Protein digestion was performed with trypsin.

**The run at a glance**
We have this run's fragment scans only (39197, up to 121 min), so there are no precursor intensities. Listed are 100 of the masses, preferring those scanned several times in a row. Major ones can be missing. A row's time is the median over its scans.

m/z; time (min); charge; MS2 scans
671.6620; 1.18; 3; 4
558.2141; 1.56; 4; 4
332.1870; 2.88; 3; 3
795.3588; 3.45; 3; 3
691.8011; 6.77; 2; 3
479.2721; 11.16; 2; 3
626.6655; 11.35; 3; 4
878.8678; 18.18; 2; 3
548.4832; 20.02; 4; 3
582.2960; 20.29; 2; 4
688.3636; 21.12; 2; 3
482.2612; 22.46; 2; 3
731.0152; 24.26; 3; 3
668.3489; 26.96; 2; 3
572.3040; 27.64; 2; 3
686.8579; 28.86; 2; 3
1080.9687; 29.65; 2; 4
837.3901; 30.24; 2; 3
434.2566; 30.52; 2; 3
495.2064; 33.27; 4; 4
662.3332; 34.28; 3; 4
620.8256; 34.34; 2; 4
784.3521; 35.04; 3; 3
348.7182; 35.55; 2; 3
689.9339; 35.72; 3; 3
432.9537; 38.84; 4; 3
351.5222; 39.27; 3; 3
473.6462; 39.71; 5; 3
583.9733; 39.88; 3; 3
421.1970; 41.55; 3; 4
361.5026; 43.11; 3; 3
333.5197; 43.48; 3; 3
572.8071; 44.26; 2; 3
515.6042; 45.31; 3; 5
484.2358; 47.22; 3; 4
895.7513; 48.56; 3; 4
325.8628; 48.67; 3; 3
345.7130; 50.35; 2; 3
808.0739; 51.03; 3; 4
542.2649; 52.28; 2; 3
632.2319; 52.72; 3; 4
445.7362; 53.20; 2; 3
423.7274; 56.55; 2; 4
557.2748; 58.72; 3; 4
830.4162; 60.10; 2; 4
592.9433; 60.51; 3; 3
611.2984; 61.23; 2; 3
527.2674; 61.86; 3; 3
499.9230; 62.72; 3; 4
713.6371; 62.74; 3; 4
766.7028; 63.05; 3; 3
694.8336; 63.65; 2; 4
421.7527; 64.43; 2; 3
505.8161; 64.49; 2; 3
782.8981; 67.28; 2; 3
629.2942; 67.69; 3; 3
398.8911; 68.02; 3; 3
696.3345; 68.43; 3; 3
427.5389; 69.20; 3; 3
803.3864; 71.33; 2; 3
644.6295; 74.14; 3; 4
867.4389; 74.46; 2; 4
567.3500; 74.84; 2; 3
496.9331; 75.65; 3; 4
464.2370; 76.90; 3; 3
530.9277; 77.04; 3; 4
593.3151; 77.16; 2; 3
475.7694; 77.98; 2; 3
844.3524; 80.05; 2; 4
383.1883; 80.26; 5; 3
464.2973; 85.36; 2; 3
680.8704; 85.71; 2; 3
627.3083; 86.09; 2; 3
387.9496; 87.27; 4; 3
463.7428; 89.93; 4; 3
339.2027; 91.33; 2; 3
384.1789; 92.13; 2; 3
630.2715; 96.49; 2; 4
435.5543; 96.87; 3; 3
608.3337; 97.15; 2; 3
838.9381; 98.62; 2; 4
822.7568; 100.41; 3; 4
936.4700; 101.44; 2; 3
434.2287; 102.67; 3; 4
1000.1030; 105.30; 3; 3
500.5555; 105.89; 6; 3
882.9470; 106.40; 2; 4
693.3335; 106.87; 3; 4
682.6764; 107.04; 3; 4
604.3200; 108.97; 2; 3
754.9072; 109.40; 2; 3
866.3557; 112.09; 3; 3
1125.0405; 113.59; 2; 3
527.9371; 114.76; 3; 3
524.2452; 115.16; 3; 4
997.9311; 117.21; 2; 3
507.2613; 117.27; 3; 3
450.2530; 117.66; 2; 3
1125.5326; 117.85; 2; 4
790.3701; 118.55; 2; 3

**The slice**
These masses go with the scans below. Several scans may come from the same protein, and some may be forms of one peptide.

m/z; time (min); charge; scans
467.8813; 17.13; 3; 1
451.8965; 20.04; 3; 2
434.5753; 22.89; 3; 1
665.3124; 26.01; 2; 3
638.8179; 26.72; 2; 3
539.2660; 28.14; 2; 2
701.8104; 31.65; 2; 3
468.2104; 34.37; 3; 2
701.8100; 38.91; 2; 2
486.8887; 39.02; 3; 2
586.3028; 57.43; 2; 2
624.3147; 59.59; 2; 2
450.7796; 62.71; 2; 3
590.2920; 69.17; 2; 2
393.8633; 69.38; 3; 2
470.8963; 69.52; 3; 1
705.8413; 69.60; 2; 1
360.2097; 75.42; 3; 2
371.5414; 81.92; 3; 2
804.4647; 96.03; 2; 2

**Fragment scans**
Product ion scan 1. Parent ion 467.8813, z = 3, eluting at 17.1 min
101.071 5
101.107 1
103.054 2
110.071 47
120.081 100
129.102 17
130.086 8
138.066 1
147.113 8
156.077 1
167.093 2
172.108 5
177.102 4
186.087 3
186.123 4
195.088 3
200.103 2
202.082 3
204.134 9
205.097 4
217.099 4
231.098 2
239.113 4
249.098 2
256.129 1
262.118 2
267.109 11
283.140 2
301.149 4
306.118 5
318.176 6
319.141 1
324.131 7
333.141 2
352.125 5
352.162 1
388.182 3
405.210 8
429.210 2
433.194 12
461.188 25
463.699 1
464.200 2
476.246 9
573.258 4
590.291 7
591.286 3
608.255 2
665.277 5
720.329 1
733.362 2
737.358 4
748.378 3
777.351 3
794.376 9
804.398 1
Match: HEGHFGFNASNGK
Match confidence: confident, 99%
Annotated peaks: 147.113 (y1); 204.134 (y2); 318.176 (y3); 405.210 (y4); 476.246 (y5); 590.291 (y6); 737.358 (y7); 794.376 (y8); 267.109 (b2); 324.131 (b3); 461.188 (b4); 231.098 (b4++); 608.255 (b5); 665.277 (b6); 333.141 (b6++); 463.699 (b8++); 129.102 (y1-H2O); 130.086 (y1-NH3); 186.123 (y2-H2O); 301.149 (y3-NH3); 388.182 (y4-NH3); 573.258 (y6-NH3); 720.329 (y7-NH3); 777.351 (y8-NH3); 249.098 (b2-H2O); 306.118 (b3-H2O); 239.113 (a2); 433.194 (a4); 167.093 (int. GH-CO); 177.102 (int. FG-CO); 186.087 (int. NA); 195.088 (int. GH); 202.082 (int. SN); 205.097 (int. FG); 262.118 (int. FN); 319.141 (int. GFN); 101.107 (immonium K); 110.071 (immonium H); 120.081 (immonium F)

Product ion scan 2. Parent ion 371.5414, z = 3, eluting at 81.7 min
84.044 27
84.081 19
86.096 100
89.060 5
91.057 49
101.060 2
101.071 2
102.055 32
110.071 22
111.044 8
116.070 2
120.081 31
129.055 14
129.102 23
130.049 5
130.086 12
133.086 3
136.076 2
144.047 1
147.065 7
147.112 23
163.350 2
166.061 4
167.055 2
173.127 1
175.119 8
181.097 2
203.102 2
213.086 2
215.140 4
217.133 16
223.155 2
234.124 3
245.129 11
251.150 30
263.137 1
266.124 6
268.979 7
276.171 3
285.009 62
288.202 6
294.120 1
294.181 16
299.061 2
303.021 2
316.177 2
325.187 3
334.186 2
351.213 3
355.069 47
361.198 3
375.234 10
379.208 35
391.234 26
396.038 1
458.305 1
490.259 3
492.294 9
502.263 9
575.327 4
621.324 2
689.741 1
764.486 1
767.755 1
Match: LHQITEPFK
Match confidence: confident, 99%
Annotated peaks: 147.112 (y1); 294.181 (y2); 391.234 (y3); 621.324 (y5); 251.150 (b2); 379.208 (b3); 492.294 (b4); 129.102 (y1-H2O); 130.086 (y1-NH3); 276.171 (y2-H2O); 502.263 (y4-H2O); 361.198 (b3-H2O); 575.327 (b5-H2O); 223.155 (a2); 351.213 (a3); 215.140 (int. IT); 217.133 (int. PF-CO); 245.129 (int. PF); 266.124 (int. HQ); 84.044 (immonium E-H2O); 84.081 (immonium K-NH3); 86.096 (immonium L/I); 101.071 (immonium Q); 102.055 (immonium E); 110.071 (immonium H); 120.081 (immonium F)

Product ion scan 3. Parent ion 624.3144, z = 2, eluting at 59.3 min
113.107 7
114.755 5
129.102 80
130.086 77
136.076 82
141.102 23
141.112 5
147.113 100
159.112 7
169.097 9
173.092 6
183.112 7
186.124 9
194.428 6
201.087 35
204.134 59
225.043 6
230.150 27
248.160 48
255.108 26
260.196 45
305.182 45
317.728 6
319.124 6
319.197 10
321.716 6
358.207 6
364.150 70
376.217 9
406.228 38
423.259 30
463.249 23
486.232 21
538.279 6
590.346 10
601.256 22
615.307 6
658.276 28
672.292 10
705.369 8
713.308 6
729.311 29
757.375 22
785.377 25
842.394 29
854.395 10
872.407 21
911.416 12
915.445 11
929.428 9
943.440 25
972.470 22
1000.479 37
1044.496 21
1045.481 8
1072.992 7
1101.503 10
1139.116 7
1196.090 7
Match: DRVDD[Carbamidomethyl]ALSATK
Match confidence: possible, 50%
Other contenders: DRVD[Carbamidomethyl]DALSATK [unlikely, 20%]
Too few site-determining ions to place the modification firmly.
Annotated peaks for the first candidate: 147.113 (y1); 248.160 (y2); 319.197 (y3); 406.228 (y4); 590.346 (y6); 486.232 (b4); 658.276 (b5); 729.311 (b6); 842.394 (b7); 929.428 (b8); 1000.479 (b9); 1101.503 (b10); 129.102 (y1-H2O); 130.086 (y1-NH3); 230.150 (y2-H2O); 255.108 (b2-NH3); 911.416 (b8-H2O); 972.470 (a9); 615.307 (precursor-H2O++)

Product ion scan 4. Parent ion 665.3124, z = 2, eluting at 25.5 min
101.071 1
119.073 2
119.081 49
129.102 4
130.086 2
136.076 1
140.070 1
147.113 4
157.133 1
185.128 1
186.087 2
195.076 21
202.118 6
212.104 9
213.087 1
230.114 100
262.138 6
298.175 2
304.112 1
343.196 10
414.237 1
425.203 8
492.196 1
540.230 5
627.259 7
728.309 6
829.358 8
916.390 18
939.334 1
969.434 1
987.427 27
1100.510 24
Match: TQIASTTSDYDK
Match confidence: confident, 99%
Annotated peaks: 147.113 (y1); 262.138 (y2); 425.203 (y3); 540.230 (y4); 627.259 (y5); 728.309 (y6); 829.358 (y7); 916.390 (y8); 987.427 (y9); 1100.510 (y10); 230.114 (b2); 343.196 (b3); 414.237 (b4); 129.102 (y1-H2O); 130.086 (y1-NH3); 212.104 (b2-H2O); 213.087 (b2-NH3); 202.118 (a2); 157.133 (int. IA-CO); 185.128 (int. IA); 304.112 (int. TSD); 101.071 (immonium Q); 136.076 (immonium Y)

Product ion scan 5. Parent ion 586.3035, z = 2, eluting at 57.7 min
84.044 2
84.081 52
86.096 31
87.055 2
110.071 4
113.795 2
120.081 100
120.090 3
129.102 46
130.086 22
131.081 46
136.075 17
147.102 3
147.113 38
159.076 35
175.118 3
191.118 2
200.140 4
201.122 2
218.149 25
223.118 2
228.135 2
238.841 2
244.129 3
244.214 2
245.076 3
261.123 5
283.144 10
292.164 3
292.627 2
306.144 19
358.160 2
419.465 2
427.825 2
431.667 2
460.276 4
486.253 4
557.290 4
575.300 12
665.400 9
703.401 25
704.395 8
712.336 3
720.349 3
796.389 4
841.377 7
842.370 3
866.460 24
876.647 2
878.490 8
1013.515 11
Match: SAFYKDEIAK
Match confidence: confident, 99%
Annotated peaks: 147.113 (y1); 218.149 (y2); 460.276 (y4); 575.300 (y5); 703.401 (y6); 866.460 (y7); 159.076 (b2); 306.144 (b3); 712.336 (b6); 841.377 (b7); 129.102 (y1-H2O); 130.086 (y1-NH3); 200.140 (y2-H2O); 201.122 (y2-NH3); 557.290 (y5-H2O); 131.081 (a2); 244.129 (int. KD); 245.076 (int. DE); 292.164 (int. YK); 358.160 (int. DEI); 486.253 (int. KDEI); 84.044 (immonium E-H2O); 84.081 (immonium K-NH3); 86.096 (immonium L/I); 120.081 (immonium F); 136.075 (immonium Y)

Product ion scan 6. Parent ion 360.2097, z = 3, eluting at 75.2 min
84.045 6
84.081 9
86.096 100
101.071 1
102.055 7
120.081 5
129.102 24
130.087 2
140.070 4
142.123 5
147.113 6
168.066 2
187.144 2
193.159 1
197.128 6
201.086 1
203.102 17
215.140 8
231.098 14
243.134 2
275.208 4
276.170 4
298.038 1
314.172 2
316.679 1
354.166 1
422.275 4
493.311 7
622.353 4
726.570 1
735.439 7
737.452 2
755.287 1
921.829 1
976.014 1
Match: ITEIEAFKK
Match confidence: confident, 99%
Annotated peaks: 147.113 (y1); 275.208 (y2); 422.275 (y3); 493.311 (y4); 622.353 (y5); 735.439 (y6); 215.140 (b2); 129.102 (y1-H2O); 130.087 (y1-NH3); 197.128 (b2-H2O); 187.144 (a2); 201.086 (int. EA); 203.102 (int. TE-CO); 231.098 (int. TE); 243.134 (int. EI); 276.170 (int. FK); 314.172 (int. IEA); 84.045 (immonium E-H2O); 84.081 (immonium K-NH3); 86.096 (immonium L/I); 102.055 (immonium E); 120.081 (immonium F)

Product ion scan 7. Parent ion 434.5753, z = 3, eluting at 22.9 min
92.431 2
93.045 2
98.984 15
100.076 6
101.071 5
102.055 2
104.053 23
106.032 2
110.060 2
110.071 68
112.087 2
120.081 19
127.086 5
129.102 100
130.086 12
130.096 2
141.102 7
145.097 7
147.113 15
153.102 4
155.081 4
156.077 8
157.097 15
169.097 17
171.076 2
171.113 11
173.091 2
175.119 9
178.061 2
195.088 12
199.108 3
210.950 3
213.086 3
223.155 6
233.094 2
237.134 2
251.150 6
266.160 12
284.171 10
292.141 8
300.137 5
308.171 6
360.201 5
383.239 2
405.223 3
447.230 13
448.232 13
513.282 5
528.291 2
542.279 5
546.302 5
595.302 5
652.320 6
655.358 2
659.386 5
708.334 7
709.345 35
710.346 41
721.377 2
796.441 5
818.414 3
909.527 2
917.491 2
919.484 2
Match: TPGHLHLYVHK
Match confidence: confident, 99%
Annotated peaks: 147.113 (y1); 284.171 (y2); 383.239 (y3); 546.302 (y4); 659.386 (y5); 796.441 (y6); 909.527 (y7); 199.108 (b2); 919.484 (b8); 129.102 (y1-H2O); 130.086 (y1-NH3); 266.160 (y2-H2O); 528.291 (y4-H2O); 171.113 (a2); 292.141 (int. PGH); 308.171 (int. GHL); 405.223 (int. PGHL); 513.282 (int. HLYV); 542.279 (int. PGHLH); 110.071 (immonium H)

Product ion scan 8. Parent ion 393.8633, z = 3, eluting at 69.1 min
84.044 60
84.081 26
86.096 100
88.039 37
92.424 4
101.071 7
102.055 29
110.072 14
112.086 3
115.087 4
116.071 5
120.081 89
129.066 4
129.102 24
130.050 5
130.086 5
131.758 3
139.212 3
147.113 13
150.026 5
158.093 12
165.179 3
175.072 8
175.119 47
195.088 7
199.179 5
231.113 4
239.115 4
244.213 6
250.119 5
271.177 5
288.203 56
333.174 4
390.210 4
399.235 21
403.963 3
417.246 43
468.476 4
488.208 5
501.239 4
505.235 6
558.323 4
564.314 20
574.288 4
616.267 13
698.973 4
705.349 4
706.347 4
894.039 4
Match: DSREQFEIR
Match confidence: confident, 99%
Annotated peaks: 175.119 (y1); 288.203 (y2); 417.246 (y3); 564.314 (y4); 488.208 (b4); 616.267 (b5); 158.093 (y1-NH3); 271.177 (y2-NH3); 399.235 (y3-H2O); 88.039 (a1); 175.072 (a2); 501.239 (int. SREQ); 84.044 (immonium E-H2O); 86.096 (immonium L/I); 101.071 (immonium Q); 102.055 (immonium E); 112.086 (immonium R-NH3); 120.081 (immonium F)

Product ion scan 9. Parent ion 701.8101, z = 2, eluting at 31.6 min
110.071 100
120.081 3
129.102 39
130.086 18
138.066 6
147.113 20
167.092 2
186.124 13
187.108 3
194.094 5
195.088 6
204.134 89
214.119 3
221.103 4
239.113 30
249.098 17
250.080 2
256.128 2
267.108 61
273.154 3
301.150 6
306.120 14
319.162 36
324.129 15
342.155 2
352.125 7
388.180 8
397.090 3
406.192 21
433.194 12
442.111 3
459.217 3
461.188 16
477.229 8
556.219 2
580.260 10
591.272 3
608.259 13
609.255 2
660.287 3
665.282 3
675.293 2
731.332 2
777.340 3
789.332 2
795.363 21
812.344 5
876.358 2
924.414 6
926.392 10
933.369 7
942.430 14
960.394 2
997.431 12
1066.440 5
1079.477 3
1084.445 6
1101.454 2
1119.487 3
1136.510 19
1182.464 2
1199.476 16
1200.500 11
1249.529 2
Against scan 1, the neutral mass is about 0.98 Da heavier. The peaks in common include scan 1's b2, b3, b4, b5, b6, y1 and y2. Shifted by that mass: scan 1's y3 to 319.162, y4 to 406.192, y5 to 477.229, y6 to 591.272, y8 to 795.363.
Match: HEGHFGFNASN[Deamidated]GK
Match confidence: confident, 99%
Annotated peaks: 147.113 (y1); 204.134 (y2); 319.162 (y3); 406.192 (y4); 477.229 (y5); 591.272 (y6); 795.363 (y8); 942.430 (y9); 1079.477 (y10); 1136.510 (y11); 267.108 (b2); 324.129 (b3); 461.188 (b4); 608.259 (b5); 665.282 (b6); 812.344 (b7); 926.392 (b8); 997.431 (b9); 1084.445 (b10); 1199.476 (b11); 129.102 (y1-H2O); 130.086 (y1-NH3); 186.124 (y2-H2O); 187.108 (y2-NH3); 301.150 (y3-H2O); 388.180 (y4-H2O); 459.217 (y5-H2O); 777.340 (y8-H2O); 924.414 (y9-H2O); 1119.487 (y11-NH3); 249.098 (b2-H2O); 306.120 (b3-H2O); 1066.440 (b10-H2O); 1182.464 (b11-NH3); 239.113 (a2); 433.194 (a4); 580.260 (a5); 167.092 (int. GH-CO); 195.088 (int. GH); 342.155 (int. GHF); 110.071 (immonium H); 120.081 (immonium F)

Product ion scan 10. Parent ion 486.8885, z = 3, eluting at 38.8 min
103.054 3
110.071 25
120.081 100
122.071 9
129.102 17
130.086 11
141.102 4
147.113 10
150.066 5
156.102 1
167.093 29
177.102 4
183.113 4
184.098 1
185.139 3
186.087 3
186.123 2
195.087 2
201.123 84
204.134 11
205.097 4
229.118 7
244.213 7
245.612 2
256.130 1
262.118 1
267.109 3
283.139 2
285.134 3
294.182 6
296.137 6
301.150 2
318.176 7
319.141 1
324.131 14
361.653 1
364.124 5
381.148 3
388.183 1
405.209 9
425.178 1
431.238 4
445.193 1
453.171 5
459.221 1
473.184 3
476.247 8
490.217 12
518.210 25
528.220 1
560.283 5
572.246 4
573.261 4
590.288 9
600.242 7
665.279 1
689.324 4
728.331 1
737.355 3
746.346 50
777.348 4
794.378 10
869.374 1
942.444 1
Compared with scan 1, this peptide measures about 57.02 Da heavier. The peaks in common include that scan's y1, y2, y3, y4, y5, y6, y7 and y8. Shifted by that mass, divided by the ion's charge: that scan's b2 to 324.131, b3 to 381.148, b4 to 518.210, b5 to 665.279, b6++ to 361.653.
Match: [Carbamidomethyl]-HEGHFGFNASNGK
Match confidence: possible, 60%
Other contenders: H[Carbamidomethyl]EGHFGFNASNGK [unlikely, 25%]
Too few site-determining ions to place the modification firmly.
Annotated peaks for the first candidate: 147.113 (y1); 204.134 (y2); 318.176 (y3); 405.209 (y4); 476.247 (y5); 590.288 (y6); 737.355 (y7); 794.378 (y8); 195.087 (b1); 324.131 (b2); 381.148 (b3); 518.210 (b4); 665.279 (b5); 361.653 (b6++); 869.374 (b7); 129.102 (y1-H2O); 130.086 (y1-NH3); 186.123 (y2-H2O); 301.150 (y3-NH3); 388.183 (y4-NH3); 459.221 (y5-NH3); 573.261 (y6-NH3); 777.348 (y8-NH3); 167.093 (a1); 296.137 (a2); 490.217 (a4); 177.102 (int. FG-CO); 186.087 (int. NA); 205.097 (int. FG); 262.118 (int. FN); 285.134 (int. HF); 319.141 (int. GFN); 110.071 (immonium H); 120.081 (immonium F)

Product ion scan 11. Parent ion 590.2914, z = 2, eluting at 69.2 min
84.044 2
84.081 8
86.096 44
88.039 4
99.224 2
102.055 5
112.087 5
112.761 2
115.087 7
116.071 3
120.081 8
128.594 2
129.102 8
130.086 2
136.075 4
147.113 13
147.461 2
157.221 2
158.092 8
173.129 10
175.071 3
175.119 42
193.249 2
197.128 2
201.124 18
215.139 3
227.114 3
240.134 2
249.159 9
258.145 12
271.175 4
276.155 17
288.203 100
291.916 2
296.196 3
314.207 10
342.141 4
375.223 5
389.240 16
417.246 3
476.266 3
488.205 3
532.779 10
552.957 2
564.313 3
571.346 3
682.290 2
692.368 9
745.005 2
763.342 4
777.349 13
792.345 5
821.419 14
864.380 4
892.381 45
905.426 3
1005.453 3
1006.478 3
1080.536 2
Same neutral mass as scan 8, in a different charge state and at about the same time. Recurring here: scan 8's b4, y1, y2, y3 and y4.
Match: DSREQFEIR
Match confidence: confident, 99%
Annotated peaks: 175.119 (y1); 288.203 (y2); 417.246 (y3); 564.313 (y4); 692.368 (y5); 821.419 (y6); 532.779 (y8++); 488.205 (b4); 763.342 (b6); 892.381 (b7); 1005.453 (b8); 158.092 (y1-NH3); 271.175 (y2-NH3); 342.141 (b3-NH3); 88.039 (a1); 175.071 (a2); 864.380 (a7); 84.044 (immonium E-H2O); 86.096 (immonium L/I); 102.055 (immonium E); 112.087 (immonium R-NH3); 120.081 (immonium F)

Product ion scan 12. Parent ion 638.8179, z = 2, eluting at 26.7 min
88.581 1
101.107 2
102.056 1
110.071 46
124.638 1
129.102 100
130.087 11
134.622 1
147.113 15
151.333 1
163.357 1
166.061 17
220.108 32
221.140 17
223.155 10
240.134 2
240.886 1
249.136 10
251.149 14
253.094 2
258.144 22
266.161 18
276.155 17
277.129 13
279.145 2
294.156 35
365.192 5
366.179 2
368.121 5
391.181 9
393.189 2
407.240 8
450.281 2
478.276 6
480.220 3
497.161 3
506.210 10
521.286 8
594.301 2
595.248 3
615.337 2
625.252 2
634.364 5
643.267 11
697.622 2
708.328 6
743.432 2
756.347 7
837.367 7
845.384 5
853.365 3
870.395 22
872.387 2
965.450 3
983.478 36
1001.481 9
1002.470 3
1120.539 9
Match: [Carbamidomethyl]-VHLNLHDDEK
Match confidence: probable, 85%
Annotated peaks: 147.113 (y1); 276.155 (y2); 391.181 (y3); 506.210 (y4); 643.267 (y5); 756.347 (y6); 870.395 (y7); 983.478 (y8); 1120.539 (y9); 294.156 (b2); 407.240 (b3); 521.286 (b4); 634.364 (b5); 1001.481 (b8); 130.087 (y1-NH3); 258.144 (y2-H2O); 625.252 (y5-H2O); 853.365 (y7-NH3); 129.102 (a1); 266.161 (a2); 223.155 (int. HL-CO); 251.149 (int. HL); 253.094 (int. HD); 365.192 (int. HLN); 366.179 (int. LHD); 368.121 (int. HDD); 478.276 (int. HLNL); 480.220 (int. NLHD); 497.161 (int. HDDE); 101.107 (immonium K); 102.056 (immonium E); 110.071 (immonium H)

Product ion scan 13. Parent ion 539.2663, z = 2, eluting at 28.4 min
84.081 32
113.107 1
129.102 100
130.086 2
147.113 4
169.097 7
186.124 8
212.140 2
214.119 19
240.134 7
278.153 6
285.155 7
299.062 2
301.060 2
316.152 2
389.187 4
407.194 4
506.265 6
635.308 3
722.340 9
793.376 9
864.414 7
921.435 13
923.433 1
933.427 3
Match: [Carbamidomethyl]-VGAASEVEMK
Match confidence: probable, 85%
Annotated peaks: 147.113 (y1); 278.153 (y2); 407.194 (y3); 506.265 (y4); 635.308 (y5); 722.340 (y6); 793.376 (y7); 864.414 (y8); 921.435 (y9); 214.119 (b2); 285.155 (b3); 130.086 (y1-NH3); 389.187 (y3-H2O); 129.102 (a1); 186.124 (a2); 316.152 (int. SEV); 84.081 (immonium K-NH3)

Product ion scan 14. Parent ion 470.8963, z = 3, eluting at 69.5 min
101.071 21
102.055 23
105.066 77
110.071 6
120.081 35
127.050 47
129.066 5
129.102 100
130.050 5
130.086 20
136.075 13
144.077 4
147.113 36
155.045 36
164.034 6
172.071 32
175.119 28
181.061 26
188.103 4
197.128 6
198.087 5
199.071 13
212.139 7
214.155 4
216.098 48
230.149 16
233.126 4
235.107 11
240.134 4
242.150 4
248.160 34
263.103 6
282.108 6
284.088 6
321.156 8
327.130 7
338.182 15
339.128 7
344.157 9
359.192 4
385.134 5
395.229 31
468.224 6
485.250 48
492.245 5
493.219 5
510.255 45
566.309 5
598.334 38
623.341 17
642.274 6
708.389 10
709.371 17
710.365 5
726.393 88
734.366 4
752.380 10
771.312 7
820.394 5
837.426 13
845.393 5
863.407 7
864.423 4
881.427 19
Match: GNETKEELDFTK
Match confidence: confident, 99%
Annotated peaks: 147.113 (y1); 248.160 (y2); 395.229 (y3); 510.255 (y4); 623.341 (y5); 752.380 (y6); 881.427 (y7); 172.071 (b2); 129.102 (y1-H2O); 130.086 (y1-NH3); 230.149 (y2-H2O); 492.245 (y4-H2O); 734.366 (y6-H2O); 863.407 (y7-H2O); 155.045 (b2-NH3); 284.088 (b3-NH3); 385.134 (b4-NH3); 642.274 (b6-NH3); 771.312 (b7-NH3); 144.077 (a2); 359.192 (int. ETK); 102.055 (immonium E); 120.081 (immonium F)

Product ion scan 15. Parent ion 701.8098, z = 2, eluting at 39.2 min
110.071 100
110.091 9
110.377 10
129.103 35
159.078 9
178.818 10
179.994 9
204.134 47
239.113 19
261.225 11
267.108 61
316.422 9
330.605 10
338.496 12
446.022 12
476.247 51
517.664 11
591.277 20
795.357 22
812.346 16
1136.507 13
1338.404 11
The same precursor as scan 9, but 8 min later. Recurring here: that scan's b2, b7, y2, y6, y8 and y11.
Match: HEGHFGFNASN[Deamidated]GK
Match confidence: likely, 70%
Other contenders: HEGHFGFN[Deamidated]ASNGK [unlikely, 15%]
Too few site-determining ions to place the modification firmly.
Annotated peaks for the first candidate: 204.134 (y2); 591.277 (y6); 795.357 (y8); 1136.507 (y11); 267.108 (b2); 812.346 (b7); 129.103 (y1-H2O); 239.113 (a2); 159.078 (int. AS); 110.071 (immonium H)

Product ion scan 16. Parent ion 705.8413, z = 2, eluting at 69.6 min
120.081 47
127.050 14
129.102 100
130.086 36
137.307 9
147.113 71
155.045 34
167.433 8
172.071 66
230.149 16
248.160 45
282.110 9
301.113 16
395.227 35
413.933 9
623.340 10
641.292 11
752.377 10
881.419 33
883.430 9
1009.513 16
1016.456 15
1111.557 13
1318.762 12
Same neutral mass as scan 14, at another charge and at about the same time. Recurring here: scan 14's b2, y1, y2, y3, y5, y6 and y7.
Match: GNETKEELDFTK
Match confidence: confident, 99%
Annotated peaks: 147.113 (y1); 248.160 (y2); 395.227 (y3); 623.340 (y5); 752.377 (y6); 881.419 (y7); 1009.513 (y8); 172.071 (b2); 301.113 (b3); 1016.456 (b9); 129.102 (y1-H2O); 130.086 (y1-NH3); 230.149 (y2-H2O); 155.045 (b2-NH3); 641.292 (b6-H2O); 120.081 (immonium F)

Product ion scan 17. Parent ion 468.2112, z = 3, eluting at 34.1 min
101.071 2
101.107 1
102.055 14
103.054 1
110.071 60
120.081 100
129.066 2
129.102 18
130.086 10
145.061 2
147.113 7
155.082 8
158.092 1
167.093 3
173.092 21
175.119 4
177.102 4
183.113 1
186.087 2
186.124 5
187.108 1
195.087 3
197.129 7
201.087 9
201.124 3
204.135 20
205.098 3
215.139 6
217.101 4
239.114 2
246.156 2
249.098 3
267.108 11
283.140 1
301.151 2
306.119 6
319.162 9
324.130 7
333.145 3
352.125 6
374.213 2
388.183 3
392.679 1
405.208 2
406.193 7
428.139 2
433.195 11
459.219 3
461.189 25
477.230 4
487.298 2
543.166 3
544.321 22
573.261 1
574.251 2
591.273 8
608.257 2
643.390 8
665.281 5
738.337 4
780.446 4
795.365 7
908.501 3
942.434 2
The same neutral mass as scan 9, in a different charge state, but 2 min later. Recurring here: scan 9's y1, y2, y3, y4, y5, y6, y8 and y9.
Match: HEGHFGFNASN[Deamidated]GK
Match confidence: confident, 99%
Annotated peaks: 147.113 (y1); 204.135 (y2); 319.162 (y3); 406.193 (y4); 477.230 (y5); 591.273 (y6); 738.337 (y7); 795.365 (y8); 942.434 (y9); 267.108 (b2); 324.130 (b3); 461.189 (b4); 608.257 (b5); 665.281 (b6); 333.145 (b6++); 129.102 (y1-H2O); 130.086 (y1-NH3); 186.124 (y2-H2O); 187.108 (y2-NH3); 301.151 (y3-H2O); 388.183 (y4-H2O); 195.087 (y4-NH3++); 459.219 (y5-H2O); 573.261 (y6-H2O); 574.251 (y6-NH3); 249.098 (b2-H2O); 306.119 (b3-H2O); 433.195 (a4); 158.092 (int. NA-CO); 177.102 (int. FG-CO); 186.087 (int. NA); 205.098 (int. FG); 101.107 (immonium K); 102.055 (immonium E); 110.071 (immonium H); 120.081 (immonium F)

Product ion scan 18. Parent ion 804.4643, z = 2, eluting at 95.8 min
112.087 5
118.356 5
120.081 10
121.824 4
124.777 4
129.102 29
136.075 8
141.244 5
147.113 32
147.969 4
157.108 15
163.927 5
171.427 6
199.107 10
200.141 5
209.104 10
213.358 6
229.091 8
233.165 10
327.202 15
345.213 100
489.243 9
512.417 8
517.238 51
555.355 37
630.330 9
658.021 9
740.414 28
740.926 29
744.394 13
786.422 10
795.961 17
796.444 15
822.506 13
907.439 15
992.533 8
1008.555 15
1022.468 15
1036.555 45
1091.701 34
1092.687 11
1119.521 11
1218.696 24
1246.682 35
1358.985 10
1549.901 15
Match: RSGSEIRGPIPLPTK
Match confidence: probable, 90%
Annotated peaks: 147.113 (y1); 345.213 (y3); 555.355 (y5); 822.506 (y8); 1091.701 (y10); 517.238 (b5); 630.330 (b6); 786.422 (b7); 129.102 (y1-H2O); 327.202 (y3-H2O); 1036.555 (b10-NH3); 1246.682 (b12-NH3); 489.243 (a5); 795.961 (precursor-NH3++); 199.107 (int. PT); 112.087 (immonium R-NH3)

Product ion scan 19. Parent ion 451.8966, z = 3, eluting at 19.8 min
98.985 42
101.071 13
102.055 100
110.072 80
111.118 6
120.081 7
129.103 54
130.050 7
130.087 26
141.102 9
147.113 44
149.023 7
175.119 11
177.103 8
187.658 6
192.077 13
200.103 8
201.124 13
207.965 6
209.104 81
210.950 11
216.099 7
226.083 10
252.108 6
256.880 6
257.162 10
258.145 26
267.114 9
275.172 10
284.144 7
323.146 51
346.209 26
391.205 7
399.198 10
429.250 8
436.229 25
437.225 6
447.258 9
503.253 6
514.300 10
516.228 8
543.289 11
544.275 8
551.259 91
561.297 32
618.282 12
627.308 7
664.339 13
Match: AHNIDLENTAQK
Match confidence: confident, 99%
Annotated peaks: 147.113 (y1); 275.172 (y2); 346.209 (y3); 447.258 (y4); 561.297 (y5); 209.104 (b2); 323.146 (b3); 436.229 (b4); 551.259 (b5); 664.339 (b6); 129.103 (y1-H2O); 130.087 (y1-NH3); 257.162 (y2-H2O); 258.145 (y2-NH3); 429.250 (y4-H2O); 543.289 (y5-H2O); 544.275 (y5-NH3); 200.103 (int. AQ); 216.099 (int. NT); 252.108 (int. HN); 101.071 (immonium Q); 102.055 (immonium E); 110.072 (immonium H)

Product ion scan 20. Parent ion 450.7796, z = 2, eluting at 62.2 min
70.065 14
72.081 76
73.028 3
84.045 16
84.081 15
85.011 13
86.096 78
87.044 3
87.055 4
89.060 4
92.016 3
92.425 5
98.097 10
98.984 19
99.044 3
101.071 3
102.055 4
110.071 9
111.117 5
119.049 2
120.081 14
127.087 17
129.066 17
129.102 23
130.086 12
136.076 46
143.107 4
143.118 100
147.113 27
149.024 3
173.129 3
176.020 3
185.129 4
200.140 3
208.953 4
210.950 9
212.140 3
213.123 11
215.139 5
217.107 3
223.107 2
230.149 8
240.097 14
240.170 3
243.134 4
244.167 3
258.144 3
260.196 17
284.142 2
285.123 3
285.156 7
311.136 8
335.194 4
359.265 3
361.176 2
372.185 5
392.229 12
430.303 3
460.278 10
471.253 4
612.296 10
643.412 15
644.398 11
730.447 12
Match: [Carbamidomethyl]-LSGGVAVIK
Match confidence: probable, 90%
Annotated peaks: 147.113 (y1); 260.196 (y2); 359.265 (y3); 430.303 (y4); 643.412 (y7); 730.447 (y8); 258.144 (b2); 372.185 (b4); 471.253 (b5); 129.102 (y1-H2O); 130.086 (y1-NH3); 143.118 (a1); 230.149 (a2); 285.156 (int. GGVA); 72.081 (immonium V); 84.081 (immonium K-NH3); 86.096 (immonium L/I)

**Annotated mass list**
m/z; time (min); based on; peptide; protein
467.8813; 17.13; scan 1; HEGHFGFNASNGK; groEL
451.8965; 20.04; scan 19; AHNIDLENTAQK; a variant or close relative of tal
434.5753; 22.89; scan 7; TPGHLHLYVHK; DUF1882 domain-containing protein (A0A1A9H603)
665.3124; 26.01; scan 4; TQIASTTSDYDK; groEL
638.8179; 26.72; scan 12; [Carbamidomethyl]-VHLNLHDDEK; groEL
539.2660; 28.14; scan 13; [Carbamidomethyl]-VGAASEVEMK; groEL
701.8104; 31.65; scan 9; HEGHFGFNASN[Deamidated]GK; groEL
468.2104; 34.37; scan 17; HEGHFGFNASN[Deamidated]GK; groEL
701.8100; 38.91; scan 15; HEGHFGFNASN[Deamidated]GK (site uncertain); groEL
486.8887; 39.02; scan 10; [Carbamidomethyl]-HEGHFGFNASNGK (site uncertain); groEL
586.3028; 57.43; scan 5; SAFYKDEIAK; tal
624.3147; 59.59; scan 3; DRVDD[Carbamidomethyl]ALSATK (uncertain); groEL, if the peptide is right
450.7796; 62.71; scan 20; [Carbamidomethyl]-LSGGVAVIK; groEL
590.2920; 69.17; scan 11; DSREQFEIR; rpsJ
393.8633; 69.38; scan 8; DSREQFEIR; rpsJ
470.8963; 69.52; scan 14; GNETKEELDFTK; a variant or close relative of Glycosyltransferase family 8 protein (A0A7K1P199)
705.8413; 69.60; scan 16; GNETKEELDFTK; a variant or close relative of Glycosyltransferase family 8 protein (A0A7K1P199)
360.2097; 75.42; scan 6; ITEIEAFKK; tal
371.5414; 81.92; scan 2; LHQITEPFK; Glycosyltransferase family 8 protein (A0A7K1P199)
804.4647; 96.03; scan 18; RSGSEIRGPIPLPTK; rpsJ

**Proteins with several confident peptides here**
- Scans 1, 4, 9, 10, 12, 13, 15, 17 and 20: 5 peptides of Chaperonin GroEL (groEL, P42383). These scans cover residues 350-361, 371-389, 425-434 and 469-481 of its 546 residues. Scan 3 may belong here too.
- Scans 2, 14 and 16: 2 peptides of Glycosyltransferase family 8 protein (F7218_06430, A0A7K1P199) or of its close relatives.
- Scans 5, 6 and 19: 3 peptides of Transaldolase (tal, A0AAE7P948) or of its close relatives.
- Scans 8, 11 and 18: 2 peptides of Small ribosomal subunit protein uS10 (rpsJ, P66328). These scans cover residues 29-43 and 58-66 of its 104 residues.